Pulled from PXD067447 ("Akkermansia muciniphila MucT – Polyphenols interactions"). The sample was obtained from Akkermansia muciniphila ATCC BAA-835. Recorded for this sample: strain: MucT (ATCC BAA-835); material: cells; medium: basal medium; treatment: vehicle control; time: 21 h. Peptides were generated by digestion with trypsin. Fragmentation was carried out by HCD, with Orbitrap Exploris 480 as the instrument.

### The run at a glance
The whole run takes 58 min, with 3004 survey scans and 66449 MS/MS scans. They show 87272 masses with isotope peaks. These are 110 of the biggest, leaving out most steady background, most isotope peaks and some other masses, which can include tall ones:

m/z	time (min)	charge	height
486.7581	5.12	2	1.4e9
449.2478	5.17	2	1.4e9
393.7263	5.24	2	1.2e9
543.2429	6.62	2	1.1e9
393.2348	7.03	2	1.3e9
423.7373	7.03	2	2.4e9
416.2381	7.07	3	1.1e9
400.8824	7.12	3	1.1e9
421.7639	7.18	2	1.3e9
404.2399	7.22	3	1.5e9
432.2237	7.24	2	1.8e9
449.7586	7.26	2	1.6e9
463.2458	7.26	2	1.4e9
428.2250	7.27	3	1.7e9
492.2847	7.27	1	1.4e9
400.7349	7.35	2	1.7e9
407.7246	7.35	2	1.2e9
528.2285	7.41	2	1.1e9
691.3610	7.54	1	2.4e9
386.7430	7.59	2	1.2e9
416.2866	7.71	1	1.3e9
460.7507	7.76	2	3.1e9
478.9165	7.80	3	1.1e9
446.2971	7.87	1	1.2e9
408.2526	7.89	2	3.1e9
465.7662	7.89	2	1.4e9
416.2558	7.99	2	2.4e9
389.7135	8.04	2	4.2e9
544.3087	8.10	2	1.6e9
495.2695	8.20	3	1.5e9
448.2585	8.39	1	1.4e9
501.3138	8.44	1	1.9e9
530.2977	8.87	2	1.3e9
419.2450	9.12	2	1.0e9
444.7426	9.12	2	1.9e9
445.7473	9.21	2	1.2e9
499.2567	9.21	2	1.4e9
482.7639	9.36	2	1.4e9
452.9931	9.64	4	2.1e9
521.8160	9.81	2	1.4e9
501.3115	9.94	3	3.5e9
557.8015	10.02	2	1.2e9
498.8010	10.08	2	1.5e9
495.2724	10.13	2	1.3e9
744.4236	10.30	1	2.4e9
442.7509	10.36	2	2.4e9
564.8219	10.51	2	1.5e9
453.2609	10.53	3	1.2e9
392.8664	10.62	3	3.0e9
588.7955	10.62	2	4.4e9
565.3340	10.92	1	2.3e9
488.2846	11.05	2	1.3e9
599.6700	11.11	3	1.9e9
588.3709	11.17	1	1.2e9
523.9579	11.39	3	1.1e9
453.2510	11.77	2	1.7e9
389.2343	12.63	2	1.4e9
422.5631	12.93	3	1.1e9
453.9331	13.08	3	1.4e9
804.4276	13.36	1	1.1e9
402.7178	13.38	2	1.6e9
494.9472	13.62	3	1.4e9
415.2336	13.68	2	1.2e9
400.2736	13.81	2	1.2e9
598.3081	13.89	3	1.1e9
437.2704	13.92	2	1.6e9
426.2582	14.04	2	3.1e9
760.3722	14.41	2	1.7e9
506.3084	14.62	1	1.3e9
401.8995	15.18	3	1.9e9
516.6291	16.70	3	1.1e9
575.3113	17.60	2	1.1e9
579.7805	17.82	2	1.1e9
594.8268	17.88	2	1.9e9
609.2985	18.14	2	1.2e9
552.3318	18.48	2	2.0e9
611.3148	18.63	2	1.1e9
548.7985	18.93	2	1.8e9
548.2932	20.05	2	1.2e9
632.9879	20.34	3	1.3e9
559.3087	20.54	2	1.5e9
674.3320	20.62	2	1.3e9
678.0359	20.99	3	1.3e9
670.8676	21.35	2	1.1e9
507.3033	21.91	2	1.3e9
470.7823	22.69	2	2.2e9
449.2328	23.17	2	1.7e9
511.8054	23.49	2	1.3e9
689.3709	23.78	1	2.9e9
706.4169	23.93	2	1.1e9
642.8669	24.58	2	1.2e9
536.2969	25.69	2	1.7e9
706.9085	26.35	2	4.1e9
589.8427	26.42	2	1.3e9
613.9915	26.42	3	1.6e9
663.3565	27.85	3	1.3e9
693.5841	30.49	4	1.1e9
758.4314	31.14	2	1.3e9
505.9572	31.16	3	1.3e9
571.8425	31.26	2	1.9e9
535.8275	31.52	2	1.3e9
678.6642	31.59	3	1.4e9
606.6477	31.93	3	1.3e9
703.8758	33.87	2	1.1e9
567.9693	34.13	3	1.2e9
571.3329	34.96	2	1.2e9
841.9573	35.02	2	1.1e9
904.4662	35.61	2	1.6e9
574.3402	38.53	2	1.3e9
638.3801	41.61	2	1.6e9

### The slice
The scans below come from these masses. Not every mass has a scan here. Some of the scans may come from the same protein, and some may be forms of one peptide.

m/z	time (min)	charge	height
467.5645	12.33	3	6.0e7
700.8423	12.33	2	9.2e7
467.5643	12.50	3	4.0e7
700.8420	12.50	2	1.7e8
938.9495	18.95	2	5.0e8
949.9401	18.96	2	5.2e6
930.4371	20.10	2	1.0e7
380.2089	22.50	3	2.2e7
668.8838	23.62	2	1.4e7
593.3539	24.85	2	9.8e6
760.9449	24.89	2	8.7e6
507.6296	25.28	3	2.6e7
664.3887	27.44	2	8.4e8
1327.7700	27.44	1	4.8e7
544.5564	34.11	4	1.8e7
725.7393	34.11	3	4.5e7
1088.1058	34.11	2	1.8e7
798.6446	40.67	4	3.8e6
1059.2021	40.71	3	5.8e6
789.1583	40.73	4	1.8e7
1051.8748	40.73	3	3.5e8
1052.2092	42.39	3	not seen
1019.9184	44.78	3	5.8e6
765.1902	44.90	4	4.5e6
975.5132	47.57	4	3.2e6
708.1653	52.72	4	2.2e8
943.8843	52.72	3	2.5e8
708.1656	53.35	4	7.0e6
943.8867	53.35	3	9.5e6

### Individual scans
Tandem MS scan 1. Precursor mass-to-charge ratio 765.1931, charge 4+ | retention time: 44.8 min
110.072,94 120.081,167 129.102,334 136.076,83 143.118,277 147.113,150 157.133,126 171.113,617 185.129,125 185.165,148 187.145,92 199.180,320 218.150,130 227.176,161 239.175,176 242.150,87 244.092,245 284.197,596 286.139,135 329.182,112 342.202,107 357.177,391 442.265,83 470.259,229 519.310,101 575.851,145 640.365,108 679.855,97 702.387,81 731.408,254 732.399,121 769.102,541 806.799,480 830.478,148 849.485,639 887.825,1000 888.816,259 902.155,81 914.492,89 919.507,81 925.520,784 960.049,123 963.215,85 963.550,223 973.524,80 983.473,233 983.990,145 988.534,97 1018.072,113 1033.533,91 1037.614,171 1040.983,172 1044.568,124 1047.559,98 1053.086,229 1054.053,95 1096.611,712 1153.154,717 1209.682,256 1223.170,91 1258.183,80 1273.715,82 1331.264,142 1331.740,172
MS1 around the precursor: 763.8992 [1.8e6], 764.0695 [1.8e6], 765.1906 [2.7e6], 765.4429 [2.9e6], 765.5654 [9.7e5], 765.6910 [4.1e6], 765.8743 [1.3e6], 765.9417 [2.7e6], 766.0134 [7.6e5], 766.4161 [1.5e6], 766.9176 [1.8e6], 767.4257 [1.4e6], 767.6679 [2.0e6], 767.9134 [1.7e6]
Peptide: VAILDGAILSADEIRAIGELPPRDQLLAK - 90%
Explained peaks: 129.102: y1-H2O | 143.118: a2 | 147.113: y1 | 157.133: internal AI-CO | 171.113: b2 | 185.129: internal AI | 199.180: internal IL-CO | 218.150: y2 | 227.176: internal IL | 242.150: internal QL | 244.092: internal DQ | 284.197: b3 | 286.139: internal LDG | 342.202: internal ILD | 357.177: internal DQL | 470.259: internal DQLL | 519.310: y9++ | 575.851: y10++ | 640.365: b7 | 702.387: y19+++ | 731.408: y20+++ | 769.102: y21+++ | 806.799: y22+++ | 830.478: y23+++ | 849.485: y24+++ | 887.825: y25+++ | 925.520: y26+++ | 960.049: y17++ | 963.215: y27+++ | 963.550: y27+++ M+1 | 1037.614: y9 | 1044.568: y19-NH3++ | 1053.086: y19++ | 1096.611: y20++ | 1153.154: y21++ | 1209.682: y22++ | 1273.715: y24++

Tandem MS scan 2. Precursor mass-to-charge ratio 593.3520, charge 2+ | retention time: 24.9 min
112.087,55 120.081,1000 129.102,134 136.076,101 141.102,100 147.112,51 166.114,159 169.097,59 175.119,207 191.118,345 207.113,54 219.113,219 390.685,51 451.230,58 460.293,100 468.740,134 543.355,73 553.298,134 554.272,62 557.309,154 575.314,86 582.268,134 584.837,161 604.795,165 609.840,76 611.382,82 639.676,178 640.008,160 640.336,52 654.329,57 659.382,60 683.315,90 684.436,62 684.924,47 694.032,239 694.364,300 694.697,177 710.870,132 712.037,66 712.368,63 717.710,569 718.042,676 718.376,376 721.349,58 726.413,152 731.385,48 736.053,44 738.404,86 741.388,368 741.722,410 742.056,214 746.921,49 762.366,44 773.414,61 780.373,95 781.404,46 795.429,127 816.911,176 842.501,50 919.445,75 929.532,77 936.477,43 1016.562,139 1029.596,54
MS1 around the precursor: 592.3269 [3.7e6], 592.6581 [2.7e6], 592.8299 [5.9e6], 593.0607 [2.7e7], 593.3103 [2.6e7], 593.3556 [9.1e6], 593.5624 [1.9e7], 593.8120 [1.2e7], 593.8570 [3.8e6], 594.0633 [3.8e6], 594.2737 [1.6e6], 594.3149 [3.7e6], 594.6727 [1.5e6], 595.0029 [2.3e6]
Peptide: RIIIDDLTAR - 90%
Explained peaks: 112.087: Imm-R-NH3 | 175.119: y1 | 460.293: y4 | 557.309: y5-H2O | 575.314: y5 | 584.837: precursor-NH3++ | 611.382: b5 | 726.413: b6 | 1029.596: y9
Further peaks fit a co-eluting peptide: RFAAYKRPDLVTGNPTMFER, charge 4, m/z 593.06; its peaks: 451.230: y3 | 582.268: y4 | 683.315: y5 | 780.373: y6

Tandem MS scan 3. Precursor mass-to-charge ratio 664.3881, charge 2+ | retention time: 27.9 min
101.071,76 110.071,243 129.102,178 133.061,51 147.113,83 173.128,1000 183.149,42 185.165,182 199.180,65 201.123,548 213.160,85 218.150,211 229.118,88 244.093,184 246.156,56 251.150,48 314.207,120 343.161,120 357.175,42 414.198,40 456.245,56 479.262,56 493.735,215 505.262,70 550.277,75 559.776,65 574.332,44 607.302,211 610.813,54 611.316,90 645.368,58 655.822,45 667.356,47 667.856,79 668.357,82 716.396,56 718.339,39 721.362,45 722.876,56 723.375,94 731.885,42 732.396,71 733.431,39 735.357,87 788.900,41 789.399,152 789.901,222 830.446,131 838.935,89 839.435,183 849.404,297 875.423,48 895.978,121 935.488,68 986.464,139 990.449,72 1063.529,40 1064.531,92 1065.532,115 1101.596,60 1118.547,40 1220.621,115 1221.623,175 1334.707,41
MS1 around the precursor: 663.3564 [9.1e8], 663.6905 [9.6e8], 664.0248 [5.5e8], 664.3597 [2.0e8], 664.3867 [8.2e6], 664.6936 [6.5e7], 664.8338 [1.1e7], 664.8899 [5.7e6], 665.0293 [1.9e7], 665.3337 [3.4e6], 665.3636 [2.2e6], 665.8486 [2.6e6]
Peptide: LLGTINAAGSALAR - 90%
Explained peaks: 199.180: a2 | 246.156: y2 | 574.332: y6 | 645.368: y7 | 716.396: y8 | 830.446: y9 | 1101.596: y12

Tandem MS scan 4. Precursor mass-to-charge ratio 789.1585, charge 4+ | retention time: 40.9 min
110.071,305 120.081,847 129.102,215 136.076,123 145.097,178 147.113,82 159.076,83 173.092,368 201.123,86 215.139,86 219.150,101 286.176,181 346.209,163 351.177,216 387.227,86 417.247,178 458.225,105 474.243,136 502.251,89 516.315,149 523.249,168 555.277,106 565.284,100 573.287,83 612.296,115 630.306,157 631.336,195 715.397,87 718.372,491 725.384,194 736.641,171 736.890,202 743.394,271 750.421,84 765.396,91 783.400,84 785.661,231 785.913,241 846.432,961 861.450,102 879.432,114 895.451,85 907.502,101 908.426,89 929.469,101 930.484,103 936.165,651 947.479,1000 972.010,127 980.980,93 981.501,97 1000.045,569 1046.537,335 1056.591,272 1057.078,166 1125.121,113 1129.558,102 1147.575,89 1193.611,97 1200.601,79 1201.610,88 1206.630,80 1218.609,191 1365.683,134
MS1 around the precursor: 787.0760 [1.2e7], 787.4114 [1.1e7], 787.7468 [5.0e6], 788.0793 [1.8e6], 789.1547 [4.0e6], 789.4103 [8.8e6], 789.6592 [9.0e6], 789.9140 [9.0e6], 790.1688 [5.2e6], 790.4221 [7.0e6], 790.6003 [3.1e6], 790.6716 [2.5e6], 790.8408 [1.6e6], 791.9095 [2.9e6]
Peptide: TALTDAGLPDIGEHLVGQTAFVTGASDVAGAAK - 99%
Explained peaks: 110.071: Imm-H | 120.081: Imm-F | 129.102: y1-H2O | 145.097: y3++ | 147.113: y1 | 159.076: internal TG | 173.092: b2 | 201.123: y2-NH3 | 215.139: internal LT | 286.176: b3 | 346.209: y4 | 351.177: y8-NH3++ | 387.227: b4 | 417.247: y5 | 474.243: y11++ | 502.251: b5 | 516.315: y6 | 555.277: b6-H2O | 573.287: b6 | 612.296: b7-H2O | 630.306: b7 | 631.336: y7 | 715.397: a8 | 718.372: y8 | 725.384: b8-H2O | 743.394: b8 | 846.432: y10 | 929.469: y11-H2O | 947.479: y11 | 1046.537: y12 | 1193.611: y13 | 1218.609: b25++

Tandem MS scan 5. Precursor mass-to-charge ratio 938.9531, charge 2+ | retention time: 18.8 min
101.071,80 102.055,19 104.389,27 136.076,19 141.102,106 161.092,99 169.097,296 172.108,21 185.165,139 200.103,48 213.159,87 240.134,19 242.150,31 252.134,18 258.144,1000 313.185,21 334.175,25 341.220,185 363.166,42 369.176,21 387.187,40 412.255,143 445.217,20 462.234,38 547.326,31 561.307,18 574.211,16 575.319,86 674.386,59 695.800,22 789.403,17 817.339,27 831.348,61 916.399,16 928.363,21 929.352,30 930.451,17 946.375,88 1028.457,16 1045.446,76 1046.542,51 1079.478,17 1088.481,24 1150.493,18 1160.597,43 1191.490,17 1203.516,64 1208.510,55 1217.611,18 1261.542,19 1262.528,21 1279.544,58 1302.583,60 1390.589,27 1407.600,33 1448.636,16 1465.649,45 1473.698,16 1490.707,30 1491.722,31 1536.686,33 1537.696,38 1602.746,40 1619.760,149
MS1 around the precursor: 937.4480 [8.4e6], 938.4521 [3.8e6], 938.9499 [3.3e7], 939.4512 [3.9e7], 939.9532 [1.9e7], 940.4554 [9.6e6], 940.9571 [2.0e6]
Peptide: VIQAYVDKENGGSEEPAA - 99%
Explained peaks: 101.071: Imm-Q | 102.055: Imm-E | 136.076: Imm-Y | 141.102: internal PA-CO | 161.092: y2 | 169.097: internal PA | 172.108: internal QA-CO | 185.165: a2 | 200.103: internal QA | 213.159: b2 | 240.134: y3-H2O | 242.150: internal IQ | 258.144: y3 | 313.185: internal IQA | 334.175: internal AYV | 341.220: b3 | 363.166: internal QAY | 369.176: y4-H2O | 387.187: y4 | 412.255: b4 | 462.234: internal QAYV | 547.326: a5 | 575.319: b5 | 674.386: b6 | 789.403: b7 | 831.348: y9 | 930.451: precursor-NH3++ | 1046.542: b9 | 1088.481: y11 | 1160.597: b10 | 1203.516: y12 | 1217.611: b11 | 1302.583: y13 | 1448.636: y14-NH3 | 1465.649: y14 | 1473.698: b14-NH3 | 1490.707: b14 | 1491.722: b14 M+1 | 1536.686: y15 | 1537.696: y15 M+1 | 1602.746: b15-NH3 | 1619.760: b15

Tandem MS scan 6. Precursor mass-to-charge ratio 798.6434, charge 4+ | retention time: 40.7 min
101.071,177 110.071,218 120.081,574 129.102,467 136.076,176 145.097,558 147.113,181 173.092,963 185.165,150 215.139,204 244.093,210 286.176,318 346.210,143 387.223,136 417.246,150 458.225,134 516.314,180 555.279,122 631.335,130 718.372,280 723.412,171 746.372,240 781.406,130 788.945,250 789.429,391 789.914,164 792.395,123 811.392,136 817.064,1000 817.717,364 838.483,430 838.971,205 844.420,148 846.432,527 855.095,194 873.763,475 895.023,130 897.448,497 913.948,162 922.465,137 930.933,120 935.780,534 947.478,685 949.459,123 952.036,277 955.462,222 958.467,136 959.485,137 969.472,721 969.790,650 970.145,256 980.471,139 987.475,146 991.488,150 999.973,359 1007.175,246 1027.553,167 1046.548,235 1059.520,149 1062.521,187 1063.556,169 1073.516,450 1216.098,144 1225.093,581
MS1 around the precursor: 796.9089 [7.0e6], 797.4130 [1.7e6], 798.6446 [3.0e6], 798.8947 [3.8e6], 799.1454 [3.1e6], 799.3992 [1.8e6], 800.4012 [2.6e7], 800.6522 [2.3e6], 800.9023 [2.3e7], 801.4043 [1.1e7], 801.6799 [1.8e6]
Compared with scan 4, this peptide measures about 37.94 Da heavier. Recurring here: scan 4's y4, y5, y6, y7, y8, y10, y11 and y12.
Peptide: TALTDAGLPDIGEHLVGQTAFVTGASDVAGAAK, carrying a calcium ion in place of two protons (+37.947 Da) at an undetermined site - 90%
Explained peaks: 101.071: Imm-Q | 110.071: Imm-H | 120.081: Imm-F | 129.102: y1-H2O | 145.097: y3++ | 147.113: y1 | 173.092: b2 | 215.139: internal LT | 244.093: internal DAG | 286.176: b3 | 346.210: y4 | 387.223: b4 | 417.246: y5 | 516.314: y6 | 555.279: b6-H2O | 631.335: y7 | 718.372: y8 | 746.372: y23+++ | 817.064: y25+++ | 846.432: y10 | 873.763: y27+++ | 897.448: y28+++ | 913.948: b18++ | 935.780: y29+++ | 947.478: y11 | 955.462: b10 | 969.472: y30+++ | 999.973: b20++ | 1007.175: y31+++ | 1046.548: y12 | 1062.521: y22++ | 1073.516: b21++ | 1216.098: y25-H2O++ | 1225.093: y25++

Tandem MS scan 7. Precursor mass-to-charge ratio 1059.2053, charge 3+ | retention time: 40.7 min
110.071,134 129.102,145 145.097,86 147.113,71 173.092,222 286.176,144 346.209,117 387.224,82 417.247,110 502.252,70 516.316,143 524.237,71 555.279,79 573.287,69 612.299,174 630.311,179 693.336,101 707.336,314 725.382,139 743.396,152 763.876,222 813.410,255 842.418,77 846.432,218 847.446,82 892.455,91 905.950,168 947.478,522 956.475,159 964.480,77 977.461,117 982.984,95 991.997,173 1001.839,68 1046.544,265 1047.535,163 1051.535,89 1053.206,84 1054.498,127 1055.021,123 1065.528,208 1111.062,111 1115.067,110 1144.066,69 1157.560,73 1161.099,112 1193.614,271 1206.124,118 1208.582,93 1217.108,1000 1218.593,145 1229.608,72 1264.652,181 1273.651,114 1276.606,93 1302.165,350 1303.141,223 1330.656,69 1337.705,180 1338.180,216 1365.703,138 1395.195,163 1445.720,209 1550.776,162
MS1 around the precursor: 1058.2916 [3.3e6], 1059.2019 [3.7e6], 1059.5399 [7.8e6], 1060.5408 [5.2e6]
Compared with scan 4, this peptide measures about 21.99 Da heavier. The peaks in common include that scan's y3++, y4, y5, y6, y10, y11, y12 and y13. Shifted by that mass, divided by the ion's charge: that scan's b25++ to 1229.608.
Peptide: TALTDAGLPDIGEHLVGQTAFVTGASDVAGAAK + a sodium ion in place of a proton (+21.982 Da) (site open) - 90%
Explained peaks: 110.071: Imm-H | 129.102: y1-H2O | 145.097: y3++ | 147.113: y1 | 173.092: b2 | 286.176: b3 | 346.209: y4 | 387.224: b4 | 417.247: y5 | 502.252: b5 | 516.316: y6 | 555.279: b6-H2O | 573.287: b6 | 612.299: b7-H2O | 630.311: b7 | 707.336: b14++ | 725.382: b8-H2O | 743.396: b8 | 763.876: b15++ | 813.410: b16++ | 846.432: y10 | 905.950: b18++ | 947.478: y11 | 956.475: b19++ | 977.461: b10 | 982.984: b20-H2O++ | 991.997: b20++ | 1001.839: y31+++ | 1046.544: y12 | 1053.206: precursor-H2O+++ | 1065.528: b21++ | 1115.067: b22++ | 1193.614: y13 | 1208.582: y25-NH3++ | 1217.108: y25++ | 1229.608: b25++ | 1264.652: y14 | 1273.651: y26++ | 1276.606: b13 | 1302.165: y27++ | 1330.656: b27++ | 1365.703: y15 | 1395.195: y29++ | 1445.720: y30++ | 1550.776: y17

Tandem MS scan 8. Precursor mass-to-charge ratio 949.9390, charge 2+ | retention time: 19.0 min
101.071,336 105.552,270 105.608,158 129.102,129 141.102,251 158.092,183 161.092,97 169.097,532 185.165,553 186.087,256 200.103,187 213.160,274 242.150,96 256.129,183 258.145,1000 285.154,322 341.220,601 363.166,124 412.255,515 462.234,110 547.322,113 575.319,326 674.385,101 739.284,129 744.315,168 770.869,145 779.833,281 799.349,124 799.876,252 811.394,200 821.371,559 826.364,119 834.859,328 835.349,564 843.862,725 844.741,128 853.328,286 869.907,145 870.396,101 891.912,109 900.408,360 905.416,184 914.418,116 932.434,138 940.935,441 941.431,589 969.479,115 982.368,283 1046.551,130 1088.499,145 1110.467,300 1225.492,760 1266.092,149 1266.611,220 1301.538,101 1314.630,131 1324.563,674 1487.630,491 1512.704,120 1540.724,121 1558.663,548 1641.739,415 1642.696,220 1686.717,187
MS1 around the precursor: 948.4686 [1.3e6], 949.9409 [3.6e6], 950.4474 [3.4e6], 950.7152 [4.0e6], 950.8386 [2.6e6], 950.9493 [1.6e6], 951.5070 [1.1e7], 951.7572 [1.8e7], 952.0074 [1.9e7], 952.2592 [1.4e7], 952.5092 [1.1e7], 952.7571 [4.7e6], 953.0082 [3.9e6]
Against scan 5, the neutral mass is about 21.97 Da heavier. The peaks in common include that scan's b2, b3, b4, b5, b6, b9, y2 and y3. Shifted by that mass: scan 5's b15 to 1641.739, y9 to 853.328, y11 to 1110.467, y12 to 1225.492, y13 to 1324.563.
Peptide: VIQAYVDKENGGSEEPAA + a sodium ion in place of a proton (+21.982 Da) (site open) - 90%
Explained peaks: 101.071: Imm-Q | 141.102: internal PA-CO | 161.092: y2 | 169.097: internal PA | 185.165: a2 | 200.103: internal QA | 213.160: b2 | 242.150: internal IQ | 258.145: y3 | 341.220: b3 | 363.166: internal QAY | 412.255: b4 | 462.234: internal QAYV | 547.322: a5 | 575.319: b5 | 674.385: b6 | 739.284: y8 | 744.315: y14++ | 779.833: y15++ | 821.371: b15++ | 834.859: y16-H2O++ | 835.349: y16-NH3++ | 843.862: y16++ | 853.328: y9 | 869.907: b16++ | 900.408: y17++ | 905.416: b17++ | 940.935: precursor-H2O++ | 941.431: precursor-NH3++ | 982.368: y10 | 1046.551: b9 | 1110.467: y11 | 1225.492: y12 | 1324.563: y13 | 1487.630: y14 | 1558.663: y15 | 1641.739: b15 | 1686.717: y16

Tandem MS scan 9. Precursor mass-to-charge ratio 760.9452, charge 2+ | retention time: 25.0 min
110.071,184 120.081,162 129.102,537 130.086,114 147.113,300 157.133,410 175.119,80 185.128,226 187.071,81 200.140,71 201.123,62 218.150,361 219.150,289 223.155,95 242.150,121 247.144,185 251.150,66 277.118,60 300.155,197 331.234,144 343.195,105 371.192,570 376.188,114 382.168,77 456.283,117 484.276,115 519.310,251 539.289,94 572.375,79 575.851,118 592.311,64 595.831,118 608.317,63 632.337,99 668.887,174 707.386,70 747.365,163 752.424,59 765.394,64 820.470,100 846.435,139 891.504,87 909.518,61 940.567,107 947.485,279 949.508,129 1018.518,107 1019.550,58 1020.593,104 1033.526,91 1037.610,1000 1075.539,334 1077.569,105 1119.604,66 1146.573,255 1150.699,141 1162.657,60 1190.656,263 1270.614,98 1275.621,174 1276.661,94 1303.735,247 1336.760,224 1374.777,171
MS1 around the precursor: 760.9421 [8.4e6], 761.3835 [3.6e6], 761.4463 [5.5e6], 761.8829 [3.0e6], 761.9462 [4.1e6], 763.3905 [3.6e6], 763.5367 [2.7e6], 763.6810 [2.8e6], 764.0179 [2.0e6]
Against scan 1, this peptide measures about 1536.87 Da lighter. The peaks in common include that scan's y1, y2, y9, y9++ and y10++.
Peptide: AIGELPPRDQLLAK - 99%
Explained peaks: 129.102: y1-H2O | 130.086: y1-NH3 | 147.113: y1 | 157.133: a2 | 185.128: b2 | 187.071: internal GE | 200.140: y2-H2O | 201.123: y2-NH3 | 218.150: y2 | 242.150: b3 | 300.155: internal IGE | 331.234: y3 | 343.195: a4 | 371.192: b4 | 456.283: a5 | 484.276: b5 | 519.310: y9++ | 539.289: b10++ | 572.375: y5 | 575.851: y10++ | 595.831: b11++ | 668.887: y12++ | 707.386: internal PPRDQL | 752.424: precursor-NH3++ | 940.567: y8 | 949.508: b9 | 1020.593: y9-NH3 | 1037.610: y9 | 1077.569: b10 | 1150.699: y10 | 1162.657: a11 | 1190.656: b11 | 1303.735: b12 | 1336.760: y12 | 1374.777: b13

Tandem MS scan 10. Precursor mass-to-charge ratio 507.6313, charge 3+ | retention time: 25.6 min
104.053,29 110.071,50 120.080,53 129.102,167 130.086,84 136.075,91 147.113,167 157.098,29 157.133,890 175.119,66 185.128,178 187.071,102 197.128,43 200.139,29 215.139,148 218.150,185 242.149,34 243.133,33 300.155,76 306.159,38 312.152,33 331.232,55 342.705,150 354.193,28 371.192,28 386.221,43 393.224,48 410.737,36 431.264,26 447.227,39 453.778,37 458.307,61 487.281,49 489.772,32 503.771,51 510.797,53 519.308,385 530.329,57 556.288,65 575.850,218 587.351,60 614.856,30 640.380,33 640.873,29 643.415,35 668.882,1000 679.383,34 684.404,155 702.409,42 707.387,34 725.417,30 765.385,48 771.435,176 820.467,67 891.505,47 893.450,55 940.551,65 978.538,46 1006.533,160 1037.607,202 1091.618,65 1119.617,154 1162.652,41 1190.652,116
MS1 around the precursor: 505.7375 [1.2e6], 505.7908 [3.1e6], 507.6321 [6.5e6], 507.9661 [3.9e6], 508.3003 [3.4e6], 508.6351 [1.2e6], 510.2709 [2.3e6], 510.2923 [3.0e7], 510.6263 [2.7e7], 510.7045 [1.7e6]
Same neutral mass as scan 9, in a different charge state. Recurring here: that scan's y1, y2, y3, y8, y9, y9++, y10++ and y12++.
Peptide: AIGELPPRDQLLAK - 99%
Explained peaks: 129.102: y1-H2O | 130.086: y1-NH3 | 147.113: y1 | 157.133: a2 | 185.128: b2 | 187.071: internal GE | 200.139: y2-H2O | 215.139: internal EL-CO | 218.150: y2 | 242.149: b3 | 243.133: internal EL | 300.155: internal IGE | 331.232: y3 | 371.192: b4 | 510.797: y9-NH3++ | 519.308: y9++ | 575.850: y10++ | 668.882: y12++ | 679.383: b13-NH3++ | 707.387: internal PPRDQL | 725.417: y13++ | 940.551: y8 | 1037.607: y9 | 1162.652: a11 | 1190.652: b11

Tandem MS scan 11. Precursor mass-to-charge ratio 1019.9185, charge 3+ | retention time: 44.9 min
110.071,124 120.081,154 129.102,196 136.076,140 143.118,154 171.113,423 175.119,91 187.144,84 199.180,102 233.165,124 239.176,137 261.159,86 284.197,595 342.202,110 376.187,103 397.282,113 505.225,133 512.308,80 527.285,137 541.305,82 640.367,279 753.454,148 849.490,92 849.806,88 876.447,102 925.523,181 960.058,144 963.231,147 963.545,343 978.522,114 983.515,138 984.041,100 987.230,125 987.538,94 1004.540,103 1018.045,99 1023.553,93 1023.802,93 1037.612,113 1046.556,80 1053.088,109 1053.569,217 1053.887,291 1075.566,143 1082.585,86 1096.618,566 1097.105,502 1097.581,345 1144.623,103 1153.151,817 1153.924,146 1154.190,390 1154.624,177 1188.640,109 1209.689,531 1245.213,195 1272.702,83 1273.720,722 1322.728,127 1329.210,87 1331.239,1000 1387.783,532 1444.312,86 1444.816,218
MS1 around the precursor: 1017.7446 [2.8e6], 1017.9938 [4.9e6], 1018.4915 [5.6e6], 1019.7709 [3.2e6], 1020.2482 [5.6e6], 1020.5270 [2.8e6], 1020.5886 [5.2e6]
The same neutral mass as scan 1, at another charge and at about the same time. Shared peaks include scan 1's y9, y17++, y19++, y20++, y21++, y22++, y24++ and y26+++.
Peptide: VAILDGAILSADEIRAIGELPPRDQLLAK - 90%
Explained peaks: 129.102: y1-H2O | 143.118: a2 | 171.113: b2 | 284.197: b3 | 342.202: internal ILD | 397.282: b4 | 512.308: b5 | 640.367: b7 | 753.454: b8 | 925.523: y26+++ | 960.058: y17++ | 1037.612: y9 | 1053.088: y19++ | 1096.618: y20++ | 1144.623: y21-NH3++ | 1153.151: y21++ | 1209.689: y22++ | 1245.213: y23++ | 1273.720: y24++ | 1322.728: y25-NH3++ | 1331.239: y25++ | 1387.783: y26++ | 1444.312: y27++ | 1444.816: y27++ M+1

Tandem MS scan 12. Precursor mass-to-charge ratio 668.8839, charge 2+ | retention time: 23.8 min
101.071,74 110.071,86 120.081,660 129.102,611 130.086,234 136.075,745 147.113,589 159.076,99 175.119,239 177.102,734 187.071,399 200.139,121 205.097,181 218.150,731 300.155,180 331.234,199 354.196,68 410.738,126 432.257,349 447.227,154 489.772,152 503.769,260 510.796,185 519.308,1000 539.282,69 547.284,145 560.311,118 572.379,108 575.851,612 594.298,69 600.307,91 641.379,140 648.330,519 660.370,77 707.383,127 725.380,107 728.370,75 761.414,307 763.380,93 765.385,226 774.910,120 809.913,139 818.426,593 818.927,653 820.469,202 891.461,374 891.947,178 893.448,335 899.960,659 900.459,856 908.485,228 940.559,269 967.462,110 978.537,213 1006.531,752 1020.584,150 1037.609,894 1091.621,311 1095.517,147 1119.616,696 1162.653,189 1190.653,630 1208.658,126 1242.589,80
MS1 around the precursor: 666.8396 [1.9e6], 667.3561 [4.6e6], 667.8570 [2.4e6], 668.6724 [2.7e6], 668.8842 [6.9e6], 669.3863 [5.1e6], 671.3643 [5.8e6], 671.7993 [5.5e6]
Against scan 10, the neutral mass is about 184.12 Da lighter. Shared peaks include that scan's y1, y2, y3, y8, y9, y9++ and y10++. Moved by the same mass: that scan's b4 to 187.071 (b2 here), b11 to 1006.531 (b9 here).
Peptide: GELPPRDQLLAK - 99%
Explained peaks: 101.071: Imm-Q | 129.102: y1-H2O | 130.086: y1-NH3 | 147.113: y1 | 159.076: a2 | 187.071: b2 | 200.139: y2-H2O | 218.150: y2 | 300.155: b3 | 331.234: y3 | 447.227: b8++ | 503.769: b9++ | 510.796: y9-NH3++ | 519.308: y9++ | 560.311: b10++ | 572.379: y5 | 575.851: y10++ | 594.298: internal PPRDQ | 660.370: precursor-NH3++ | 707.383: internal PPRDQL | 765.385: b7 | 893.448: b8 | 940.559: y8 | 978.537: a9 | 1006.531: b9 | 1020.584: y9-NH3 | 1037.609: y9 | 1091.621: a10 | 1119.616: b10 | 1162.653: a11 | 1190.653: b11

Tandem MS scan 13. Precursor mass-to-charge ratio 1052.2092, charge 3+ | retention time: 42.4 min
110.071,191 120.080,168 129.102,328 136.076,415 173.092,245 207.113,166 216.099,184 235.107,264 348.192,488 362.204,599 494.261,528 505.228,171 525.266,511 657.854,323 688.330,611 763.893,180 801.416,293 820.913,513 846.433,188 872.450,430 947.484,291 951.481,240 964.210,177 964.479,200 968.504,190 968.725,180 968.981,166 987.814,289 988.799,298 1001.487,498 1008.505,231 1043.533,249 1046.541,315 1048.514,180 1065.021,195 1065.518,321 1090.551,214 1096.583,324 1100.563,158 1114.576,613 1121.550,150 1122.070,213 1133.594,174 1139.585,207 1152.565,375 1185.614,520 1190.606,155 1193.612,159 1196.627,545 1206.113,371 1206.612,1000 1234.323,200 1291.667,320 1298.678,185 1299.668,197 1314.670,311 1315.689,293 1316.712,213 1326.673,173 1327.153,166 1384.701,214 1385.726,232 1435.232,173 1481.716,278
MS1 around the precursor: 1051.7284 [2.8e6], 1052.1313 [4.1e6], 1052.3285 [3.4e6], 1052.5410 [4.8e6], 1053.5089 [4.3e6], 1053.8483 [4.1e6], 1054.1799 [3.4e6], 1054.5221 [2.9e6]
Peptide: TALTDAGLPDIGEHLVGQTAFVTGASDVAGAAK picked at isotope +1 - 85%; something else - 15%
Explained peaks: 110.071: Imm-H | 120.080: Imm-F | 129.102: y1-H2O | 173.092: b2 | 846.433: y10 | 947.484: y11 | 1043.533: y22++ | 1046.541: y12 | 1193.612: y13 | 1206.113: y25++ | 1206.612: y25++ M+1 | 1326.673: y28++

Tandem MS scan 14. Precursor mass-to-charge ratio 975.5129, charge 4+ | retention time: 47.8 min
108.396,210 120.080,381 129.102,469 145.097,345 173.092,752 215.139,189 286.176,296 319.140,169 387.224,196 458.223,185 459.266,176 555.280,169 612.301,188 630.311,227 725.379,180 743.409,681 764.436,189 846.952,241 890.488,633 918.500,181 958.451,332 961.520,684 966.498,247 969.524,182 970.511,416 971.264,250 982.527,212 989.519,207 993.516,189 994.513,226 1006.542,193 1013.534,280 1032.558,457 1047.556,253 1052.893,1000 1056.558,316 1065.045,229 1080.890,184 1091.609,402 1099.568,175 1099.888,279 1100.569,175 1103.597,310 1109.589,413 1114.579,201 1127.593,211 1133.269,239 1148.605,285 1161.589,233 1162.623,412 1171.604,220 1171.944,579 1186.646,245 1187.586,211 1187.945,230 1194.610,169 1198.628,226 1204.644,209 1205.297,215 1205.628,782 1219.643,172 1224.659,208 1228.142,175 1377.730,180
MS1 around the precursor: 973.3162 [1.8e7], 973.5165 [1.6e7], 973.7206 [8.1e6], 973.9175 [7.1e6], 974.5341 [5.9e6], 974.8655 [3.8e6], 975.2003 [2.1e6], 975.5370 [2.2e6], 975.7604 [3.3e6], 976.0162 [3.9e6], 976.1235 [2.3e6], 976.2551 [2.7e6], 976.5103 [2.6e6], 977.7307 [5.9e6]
Relative to scan 4, this peptide measures about 745.42 Da heavier. Shared peaks include scan 4's b2, b3, b4 and b7. Moved by the same mass, divided by the ion's charge: that scan's y4 to 1091.609 (y11 here), y11++ to 846.952 (y18++ here).
Peptide: TALTDAGLPDIGEHLVGQTAFVTGASDVAGAAKAINTFAK - 90%
Explained peaks: 120.080: Imm-F | 129.102: y1-H2O | 145.097: a2 | 173.092: b2 | 286.176: b3 | 387.224: b4 | 555.280: b6-H2O | 612.301: b7-H2O | 630.311: b7 | 725.379: b8-H2O | 764.436: y7 | 846.952: y18++ | 961.520: y20-NH3++ | 971.264: precursor-NH3++++ | 1047.556: y22-NH3++ | 1052.893: y32+++ | 1091.609: y11 | 1109.589: y34+++ | 1133.269: y35+++ | 1148.605: y24++ | 1171.604: y36+++ | 1171.944: y36+++ M+1 | 1205.297: y37+++ | 1205.628: y37+++ M+1
Further peaks fit a co-eluting peptide: DWTHGVYVGATMGSEMTAAAFGNIGQVR, charge 3, m/z 976.13; its peaks: 459.266: y4 | 890.488: y8 | 958.451: b8 | 1032.558: y10 | 1103.597: y11 | 1204.644: y12

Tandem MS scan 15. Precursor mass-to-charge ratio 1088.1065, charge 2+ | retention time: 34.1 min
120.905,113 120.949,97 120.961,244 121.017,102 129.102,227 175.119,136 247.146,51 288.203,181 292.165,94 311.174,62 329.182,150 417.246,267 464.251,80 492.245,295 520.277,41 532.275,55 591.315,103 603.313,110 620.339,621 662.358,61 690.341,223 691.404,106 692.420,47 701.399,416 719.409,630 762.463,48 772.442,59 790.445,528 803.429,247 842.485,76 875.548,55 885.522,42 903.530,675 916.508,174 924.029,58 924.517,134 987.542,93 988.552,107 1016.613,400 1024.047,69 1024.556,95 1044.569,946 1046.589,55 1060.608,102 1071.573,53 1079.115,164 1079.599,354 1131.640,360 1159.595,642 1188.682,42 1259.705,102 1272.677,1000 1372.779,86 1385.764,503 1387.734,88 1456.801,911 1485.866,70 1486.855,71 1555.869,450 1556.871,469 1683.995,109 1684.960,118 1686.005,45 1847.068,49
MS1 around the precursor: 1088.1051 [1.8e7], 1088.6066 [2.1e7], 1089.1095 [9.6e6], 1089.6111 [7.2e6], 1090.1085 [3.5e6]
Peptide: KAEYKVAILDGAILSADEIR - 99%
Explained peaks: 175.119: y1 | 288.203: y2 | 292.165: internal YK | 311.174: b3-H2O | 329.182: b3 | 417.246: y3 | 464.251: a4 | 492.245: b4 | 520.277: internal EYKV | 532.275: y4 | 603.313: y5 | 620.339: b5 | 690.341: y6 | 701.399: b6-H2O | 719.409: b6 | 772.442: b7-H2O | 790.445: b7 | 803.429: y7 | 842.485: y16++ | 885.522: b8-H2O | 903.530: b8 | 916.508: y8 | 987.542: y9 | 988.552: y9 M+1 | 1016.613: b9 | 1044.569: y10 | 1079.599: precursor-NH3++ | 1131.640: b10 | 1159.595: y11 | 1259.705: b12 | 1272.677: y12 | 1372.779: b13 | 1385.764: y13 | 1456.801: y14 | 1485.866: b14 | 1555.869: y15 | 1556.871: y15 M+1

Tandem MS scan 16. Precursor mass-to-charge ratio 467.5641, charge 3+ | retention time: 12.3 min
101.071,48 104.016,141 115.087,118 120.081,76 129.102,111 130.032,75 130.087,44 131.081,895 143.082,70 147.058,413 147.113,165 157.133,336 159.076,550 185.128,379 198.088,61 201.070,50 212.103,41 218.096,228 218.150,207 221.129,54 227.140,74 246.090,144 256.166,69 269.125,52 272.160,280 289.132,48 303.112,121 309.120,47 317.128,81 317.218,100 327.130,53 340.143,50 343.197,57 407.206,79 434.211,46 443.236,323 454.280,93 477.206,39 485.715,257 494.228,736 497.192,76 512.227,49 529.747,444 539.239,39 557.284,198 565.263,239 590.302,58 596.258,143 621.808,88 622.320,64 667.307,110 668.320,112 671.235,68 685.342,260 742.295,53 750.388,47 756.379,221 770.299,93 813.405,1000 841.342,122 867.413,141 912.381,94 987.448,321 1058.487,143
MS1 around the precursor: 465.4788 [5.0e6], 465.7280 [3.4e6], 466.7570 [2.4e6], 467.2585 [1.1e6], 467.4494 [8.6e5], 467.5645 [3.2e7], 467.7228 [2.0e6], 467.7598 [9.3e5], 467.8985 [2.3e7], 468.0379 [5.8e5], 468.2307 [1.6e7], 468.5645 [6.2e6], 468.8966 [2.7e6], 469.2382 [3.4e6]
Peptide: SALAAC(pam)GAQCHVAK - 90%
Explained peaks: 101.071: Imm-Q | 115.087: internal AA-CO | 129.102: y1-H2O | 130.087: y1-NH3 | 131.081: a2 | 143.082: internal AA | 147.113: y1 | 157.133: internal AL-CO | 159.076: b2 | 185.128: internal AL | 218.096: internal AC(pam)-CO | 218.150: y2 | 246.090: internal AC(pam) | 256.166: internal ALA | 272.160: b3 | 303.112: internal AC(pam)G | 317.128: internal AAC(pam) | 317.218: y3 | 340.143: internal CHV | 343.197: b4 | 407.206: y8++ | 454.280: y4 | 485.715: y9-NH3++ | 494.228: y9++ | 529.747: y10++ | 557.284: y5 | 565.263: y11++ | 621.808: y12++ | 668.320: y6-NH3 | 685.342: y6 | 756.379: y7 | 813.405: y8 | 987.448: y9 | 1058.487: y10

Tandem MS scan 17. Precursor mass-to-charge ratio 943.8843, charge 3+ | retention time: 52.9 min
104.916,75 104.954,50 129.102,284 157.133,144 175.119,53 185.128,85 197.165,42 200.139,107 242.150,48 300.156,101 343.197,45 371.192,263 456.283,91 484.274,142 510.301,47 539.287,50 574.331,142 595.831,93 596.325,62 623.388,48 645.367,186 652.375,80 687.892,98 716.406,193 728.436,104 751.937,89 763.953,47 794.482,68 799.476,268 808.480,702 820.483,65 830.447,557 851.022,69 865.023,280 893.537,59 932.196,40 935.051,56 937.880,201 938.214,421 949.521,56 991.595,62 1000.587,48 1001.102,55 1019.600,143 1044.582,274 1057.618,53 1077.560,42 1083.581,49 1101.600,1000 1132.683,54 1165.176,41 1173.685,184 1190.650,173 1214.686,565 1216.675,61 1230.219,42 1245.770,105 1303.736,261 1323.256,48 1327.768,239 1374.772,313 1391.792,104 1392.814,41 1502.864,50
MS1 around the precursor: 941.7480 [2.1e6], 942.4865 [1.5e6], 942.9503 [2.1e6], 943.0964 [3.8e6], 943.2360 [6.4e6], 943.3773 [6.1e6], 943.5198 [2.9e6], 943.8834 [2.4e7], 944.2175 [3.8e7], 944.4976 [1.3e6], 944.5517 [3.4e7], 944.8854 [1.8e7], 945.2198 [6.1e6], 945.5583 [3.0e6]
Compared with scan 9, the neutral mass is about 1308.76 Da heavier. Recurring here: scan 9's b4, b5, b10, b10++, b11, b11++, b12 and b13. Moved by the same mass, divided by the ion's charge: scan 9's y9++ to 1173.685 (y23++ here), y10++ to 1230.219 (y24++ here), y12++ to 1323.256 (y26++ here).
Peptide: AIGELPPRDQLLAKLLGTINAAGSALAR - 99%
Explained peaks: 157.133: a2 | 175.119: y1 | 185.128: b2 | 200.139: internal AK | 242.150: b3 | 300.156: internal IGE | 343.197: a4 | 371.192: b4 | 456.283: a5 | 484.274: b5 | 539.287: b10++ | 574.331: y6 | 595.831: b11++ | 645.367: y7 | 652.375: b12++ | 687.892: b13++ | 716.406: y8 | 728.436: y15++ | 751.937: b14++ | 763.953: y16++ | 799.476: b15-H2O++ | 808.480: b15++ | 830.447: y9 | 865.023: b16++ | 893.537: b17++ | 935.051: b18-H2O++ | 937.880: precursor-H2O+++ | 938.214: precursor-NH3+++ | 991.595: b19-H2O++ | 1044.582: y11 | 1057.618: b20++ | 1077.560: b10 | 1083.581: y12-H2O | 1101.600: y12 | 1165.176: y23-NH3++ | 1173.685: y23++ | 1190.650: b11 | 1214.686: y13 | 1230.219: y24++ | 1303.736: b12 | 1323.256: y26++ | 1327.768: y14 | 1374.772: b13 | 1502.864: b14

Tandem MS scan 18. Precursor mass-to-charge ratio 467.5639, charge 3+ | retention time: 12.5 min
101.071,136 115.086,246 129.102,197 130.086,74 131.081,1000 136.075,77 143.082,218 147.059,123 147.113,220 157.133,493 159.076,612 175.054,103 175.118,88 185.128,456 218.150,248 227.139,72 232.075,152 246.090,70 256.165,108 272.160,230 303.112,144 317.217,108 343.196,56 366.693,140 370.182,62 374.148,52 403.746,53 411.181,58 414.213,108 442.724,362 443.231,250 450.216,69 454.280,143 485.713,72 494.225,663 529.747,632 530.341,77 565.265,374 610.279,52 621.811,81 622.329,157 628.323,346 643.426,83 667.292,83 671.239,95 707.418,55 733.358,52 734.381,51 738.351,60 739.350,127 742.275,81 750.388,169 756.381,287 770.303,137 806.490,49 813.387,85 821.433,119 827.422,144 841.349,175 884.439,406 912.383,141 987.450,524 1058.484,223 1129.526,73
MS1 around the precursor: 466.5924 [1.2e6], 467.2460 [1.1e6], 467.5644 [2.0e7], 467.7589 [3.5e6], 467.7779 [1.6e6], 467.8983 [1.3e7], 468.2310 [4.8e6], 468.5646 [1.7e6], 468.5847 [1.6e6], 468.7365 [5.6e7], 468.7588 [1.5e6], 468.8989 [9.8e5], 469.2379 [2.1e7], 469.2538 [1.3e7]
The same precursor as scan 16 and at about the same time. A modification may sit on another residue here, which would move the fragments between the two sites. Recurring here: that scan's y3, y4, y9, y9++, y10, y10++, y11++ and y12++.
Peptide: SALAACGAQC(pam)HVAK - 90%
Explained peaks: 101.071: Imm-Q | 115.086: internal AA-CO | 129.102: y1-H2O | 130.086: y1-NH3 | 131.081: a2 | 143.082: internal AA | 147.059: internal AC-CO | 147.113: y1 | 157.133: internal AL-CO | 159.076: b2 | 175.054: internal AC | 185.128: internal AL | 218.150: y2 | 232.075: internal ACG | 246.090: internal AAC | 256.165: internal ALA | 272.160: b3 | 303.112: internal QC(pam) | 317.217: y3 | 343.196: b4 | 370.182: y6-NH3++ | 374.148: internal AQC(pam) | 411.181: internal C(pam)HV | 414.213: y7++ | 442.724: y8++ | 454.280: y4 | 485.713: y9-NH3++ | 494.225: y9++ | 529.747: y10++ | 565.265: y11++ | 621.811: y12++ | 628.323: y5 | 739.350: y6-NH3 | 756.381: y6 | 827.422: y7 | 884.439: y8 | 987.450: y9 | 1058.484: y10 | 1129.526: y11

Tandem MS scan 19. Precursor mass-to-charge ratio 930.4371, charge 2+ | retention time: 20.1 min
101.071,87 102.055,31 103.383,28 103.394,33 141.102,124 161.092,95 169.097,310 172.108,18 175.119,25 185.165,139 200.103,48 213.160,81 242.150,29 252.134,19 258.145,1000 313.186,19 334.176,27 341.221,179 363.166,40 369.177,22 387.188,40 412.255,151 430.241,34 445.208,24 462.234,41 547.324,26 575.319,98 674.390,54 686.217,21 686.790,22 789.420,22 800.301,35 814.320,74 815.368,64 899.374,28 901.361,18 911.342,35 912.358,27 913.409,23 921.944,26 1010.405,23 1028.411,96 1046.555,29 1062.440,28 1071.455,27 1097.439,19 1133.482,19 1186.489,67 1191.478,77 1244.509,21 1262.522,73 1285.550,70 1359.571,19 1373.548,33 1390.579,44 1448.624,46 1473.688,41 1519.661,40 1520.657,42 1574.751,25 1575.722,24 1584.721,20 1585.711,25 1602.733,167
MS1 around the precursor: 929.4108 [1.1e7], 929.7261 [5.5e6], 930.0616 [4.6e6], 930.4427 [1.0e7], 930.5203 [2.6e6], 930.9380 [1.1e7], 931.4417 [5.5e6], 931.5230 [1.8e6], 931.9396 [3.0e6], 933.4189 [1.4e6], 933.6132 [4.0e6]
Against scan 5, this peptide measures about 17.03 Da lighter. The peaks in common include scan 5's b4, b5, b6, b7, b9, y2, y3 and y4. Shifted by that mass: that scan's b14 to 1473.688, b15 to 1602.733, y9 to 814.320, y11 to 1071.455, y12 to 1186.489.
Peptide: VIQAYVDKEN(-nh3)GGSEEPAA - 70%; something else - 30%
Explained peaks: 101.071: Imm-Q | 102.055: Imm-E | 141.102: internal PA-CO | 161.092: y2 | 169.097: internal PA | 172.108: internal QA-CO | 185.165: a2 | 200.103: internal QA | 213.160: b2 | 242.150: internal IQ | 258.145: y3 | 313.186: internal IQA | 334.176: internal AYV | 341.221: b3 | 363.166: internal QAY | 369.177: y4-H2O | 387.188: y4 | 412.255: b4 | 462.234: internal QAYV | 547.324: a5 | 575.319: b5 | 674.390: b6 | 789.420: b7 | 814.320: y9 | 1046.555: b9 | 1071.455: y11 | 1186.489: y12 | 1285.550: y13 | 1448.624: y14 | 1473.688: b14 | 1519.661: y15 | 1520.657: y15 M+1 | 1584.721: b15-H2O | 1585.711: b15-NH3 | 1602.733: b15

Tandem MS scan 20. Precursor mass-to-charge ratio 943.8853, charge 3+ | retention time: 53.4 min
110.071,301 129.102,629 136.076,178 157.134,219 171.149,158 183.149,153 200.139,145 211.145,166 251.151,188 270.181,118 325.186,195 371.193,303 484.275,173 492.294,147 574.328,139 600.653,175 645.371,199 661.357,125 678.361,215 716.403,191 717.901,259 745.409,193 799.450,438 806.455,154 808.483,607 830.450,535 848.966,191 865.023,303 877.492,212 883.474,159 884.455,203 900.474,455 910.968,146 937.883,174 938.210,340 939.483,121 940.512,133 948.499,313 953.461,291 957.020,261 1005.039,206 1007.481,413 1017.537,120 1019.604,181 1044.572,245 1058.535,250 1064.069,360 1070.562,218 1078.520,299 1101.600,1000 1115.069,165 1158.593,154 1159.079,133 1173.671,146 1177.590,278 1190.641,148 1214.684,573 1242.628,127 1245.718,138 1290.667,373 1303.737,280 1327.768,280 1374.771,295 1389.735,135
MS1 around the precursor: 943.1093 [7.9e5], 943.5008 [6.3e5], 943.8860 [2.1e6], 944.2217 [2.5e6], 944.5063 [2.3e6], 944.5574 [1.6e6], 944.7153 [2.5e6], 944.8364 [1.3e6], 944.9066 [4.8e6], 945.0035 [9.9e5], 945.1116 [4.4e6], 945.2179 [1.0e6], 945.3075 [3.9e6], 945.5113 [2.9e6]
The same precursor as scan 17. Recurring here: scan 17's y7, y8, y9, y11, y12, y13, y14 and y23++.
Peptide: AIGELPPRDQLLAKLLGTINAAGSALAR - 90%
Explained peaks: 157.134: a2 | 371.193: b4 | 484.275: b5 | 574.328: y6 | 645.371: y7 | 716.403: y8 | 808.483: b15++ | 830.450: y9 | 865.023: b16++ | 937.883: precursor-H2O+++ | 938.210: precursor-NH3+++ | 1044.572: y11 | 1101.600: y12 | 1173.671: y23++ | 1190.641: b11 | 1214.684: y13 | 1303.737: b12 | 1327.768: y14 | 1374.771: b13

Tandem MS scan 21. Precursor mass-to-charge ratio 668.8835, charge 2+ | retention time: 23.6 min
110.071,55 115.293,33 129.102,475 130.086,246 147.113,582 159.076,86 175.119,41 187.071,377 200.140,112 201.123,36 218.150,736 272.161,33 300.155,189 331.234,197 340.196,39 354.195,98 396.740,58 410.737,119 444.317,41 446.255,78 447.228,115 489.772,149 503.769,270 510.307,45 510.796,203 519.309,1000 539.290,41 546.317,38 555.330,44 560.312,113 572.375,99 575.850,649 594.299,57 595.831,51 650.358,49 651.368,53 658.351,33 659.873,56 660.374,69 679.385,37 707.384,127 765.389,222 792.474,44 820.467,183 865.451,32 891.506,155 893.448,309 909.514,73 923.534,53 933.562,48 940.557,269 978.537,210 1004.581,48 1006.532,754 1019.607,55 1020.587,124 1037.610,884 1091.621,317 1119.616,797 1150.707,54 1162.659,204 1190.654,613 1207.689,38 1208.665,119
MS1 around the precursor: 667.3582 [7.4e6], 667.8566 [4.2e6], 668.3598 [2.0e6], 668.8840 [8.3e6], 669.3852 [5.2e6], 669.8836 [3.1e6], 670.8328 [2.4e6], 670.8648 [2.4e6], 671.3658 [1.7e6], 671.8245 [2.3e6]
The same precursor as scan 12 and at about the same time. The peaks in common include that scan's y1, y2, y3, y5, y8, y9, y9++ and y10++.
Peptide: GELPPRDQLLAK - 99%
Explained peaks: 129.102: y1-H2O | 130.086: y1-NH3 | 147.113: y1 | 159.076: a2 | 187.071: b2 | 200.140: y2-H2O | 201.123: y2-NH3 | 218.150: y2 | 272.161: a3 | 300.155: b3 | 331.234: y3 | 444.317: y4 | 447.228: b8++ | 503.769: b9++ | 510.307: y9-H2O++ | 510.796: y9-NH3++ | 519.309: y9++ | 560.312: b10++ | 572.375: y5 | 575.850: y10++ | 594.299: internal PPRDQ | 595.831: b11++ | 650.358: b6 | 659.873: precursor-H2O++ | 660.374: precursor-NH3++ | 707.384: internal PPRDQL | 765.389: b7 | 865.451: a8 | 893.448: b8 | 923.534: y8-NH3 | 940.557: y8 | 978.537: a9 | 1006.532: b9 | 1019.607: y9-H2O | 1020.587: y9-NH3 | 1037.610: y9 | 1091.621: a10 | 1119.616: b10 | 1162.659: a11 | 1190.654: b11

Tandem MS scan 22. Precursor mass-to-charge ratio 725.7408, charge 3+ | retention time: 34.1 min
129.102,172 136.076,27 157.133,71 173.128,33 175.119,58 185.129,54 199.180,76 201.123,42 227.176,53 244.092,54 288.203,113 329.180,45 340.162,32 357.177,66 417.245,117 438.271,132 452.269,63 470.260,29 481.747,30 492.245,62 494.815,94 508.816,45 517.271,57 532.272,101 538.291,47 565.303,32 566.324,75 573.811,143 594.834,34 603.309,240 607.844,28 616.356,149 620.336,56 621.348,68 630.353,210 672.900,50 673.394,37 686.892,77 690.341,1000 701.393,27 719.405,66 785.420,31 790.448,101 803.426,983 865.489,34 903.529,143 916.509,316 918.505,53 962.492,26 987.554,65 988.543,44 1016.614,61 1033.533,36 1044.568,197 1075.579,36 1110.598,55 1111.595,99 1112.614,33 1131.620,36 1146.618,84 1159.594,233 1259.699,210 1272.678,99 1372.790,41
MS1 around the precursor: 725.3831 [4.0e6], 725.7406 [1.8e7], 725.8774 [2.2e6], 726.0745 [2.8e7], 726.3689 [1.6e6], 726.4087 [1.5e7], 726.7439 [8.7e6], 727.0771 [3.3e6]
The same neutral mass as scan 15, at another charge and at about the same time. Shared peaks include that scan's y5, y6, y7, y8, y9, y10, y11 and y12.
Peptide: KAEYKVAILDGAILSADEIR - 99%
Explained peaks: 136.076: Imm-Y | 157.133: internal AI-CO | 173.128: internal LS-CO | 175.119: y1 | 185.129: internal AI | 199.180: internal IL-CO | 201.123: internal LS | 227.176: internal IL | 244.092: internal DGA | 288.203: y2 | 329.180: b3 | 357.177: internal LDGA | 417.245: y3 | 452.269: b8++ | 492.245: b4 | 532.272: y4 | 566.324: b10++ | 594.834: b11++ | 603.309: y5 | 620.336: b5 | 621.348: b12-H2O++ | 630.353: b12++ | 686.892: b13++ | 690.341: y6 | 701.393: b6-H2O | 719.405: b6 | 785.420: y7-H2O | 790.448: b7 | 803.426: y7 | 903.529: b8 | 916.509: y8 | 987.554: y9 | 988.543: y18++ | 1016.614: b9 | 1044.568: y10 | 1159.594: y11 | 1259.699: b12 | 1272.678: y12 | 1372.790: b13

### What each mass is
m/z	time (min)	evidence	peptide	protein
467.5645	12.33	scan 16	SALAAC(pam)GAQCHVAK	rplJ
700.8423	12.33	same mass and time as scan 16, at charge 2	SALAAC(pam)GAQCHVAK	rplJ
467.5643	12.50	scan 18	SALAACGAQC(pam)HVAK	rplJ
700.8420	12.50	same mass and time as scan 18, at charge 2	SALAACGAQC(pam)HVAK	rplJ
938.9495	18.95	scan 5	VIQAYVDKENGGSEEPAA	rplJ
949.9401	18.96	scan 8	VIQAYVDKENGGSEEPAA and a sodium ion in place of a proton (+21.982 Da), position not fixed by the fragments	rplJ
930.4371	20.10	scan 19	VIQAYVDKEN(-nh3)GGSEEPAA (uncertain)	rplJ, if the peptide is right
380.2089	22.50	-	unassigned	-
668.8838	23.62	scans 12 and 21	GELPPRDQLLAK	rplJ
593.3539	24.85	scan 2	RIIIDDLTAR	rplJ
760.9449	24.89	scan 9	AIGELPPRDQLLAK	rplJ
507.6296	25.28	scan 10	AIGELPPRDQLLAK	rplJ
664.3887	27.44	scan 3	LLGTINAAGSALAR	rplJ
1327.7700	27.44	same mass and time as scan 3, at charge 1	LLGTINAAGSALAR	rplJ
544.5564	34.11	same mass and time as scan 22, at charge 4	KAEYKVAILDGAILSADEIR	rplJ
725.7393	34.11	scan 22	KAEYKVAILDGAILSADEIR	rplJ
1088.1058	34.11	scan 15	KAEYKVAILDGAILSADEIR	rplJ
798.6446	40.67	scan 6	TALTDAGLPDIGEHLVGQTAFVTGASDVAGAAK + a calcium ion in place of two protons (+37.947 Da) (site open)	rplJ
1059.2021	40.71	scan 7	TALTDAGLPDIGEHLVGQTAFVTGASDVAGAAK, carrying a sodium ion in place of a proton (+21.982 Da) at an undetermined site	rplJ
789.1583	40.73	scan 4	TALTDAGLPDIGEHLVGQTAFVTGASDVAGAAK	rplJ
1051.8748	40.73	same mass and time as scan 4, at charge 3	TALTDAGLPDIGEHLVGQTAFVTGASDVAGAAK	rplJ
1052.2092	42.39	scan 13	TALTDAGLPDIGEHLVGQTAFVTGASDVAGAAK picked at isotope +1	rplJ
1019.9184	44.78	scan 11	VAILDGAILSADEIRAIGELPPRDQLLAK	rplJ
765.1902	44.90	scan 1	VAILDGAILSADEIRAIGELPPRDQLLAK	rplJ
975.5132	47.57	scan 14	TALTDAGLPDIGEHLVGQTAFVTGASDVAGAAKAINTFAK	rplJ
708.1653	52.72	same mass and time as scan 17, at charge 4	AIGELPPRDQLLAKLLGTINAAGSALAR	rplJ
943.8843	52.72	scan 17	AIGELPPRDQLLAKLLGTINAAGSALAR	rplJ
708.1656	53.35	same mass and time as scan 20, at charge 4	AIGELPPRDQLLAKLLGTINAAGSALAR	rplJ
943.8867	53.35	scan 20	AIGELPPRDQLLAKLLGTINAAGSALAR	rplJ

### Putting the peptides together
- Scans 1, 2, 3, 4, 5, 6, 7, 8, 9, 10, 11, 12, 13, 14, 15, 16, 17, 18, 20, 21 and 22: 11 peptides of Large ribosomal subunit protein uL10 (rplJ, B2UQY4). These scans cover residues 6-15, 40-53, 59-98 and 102-167 of its 167 residues. Scan 19 may belong here too.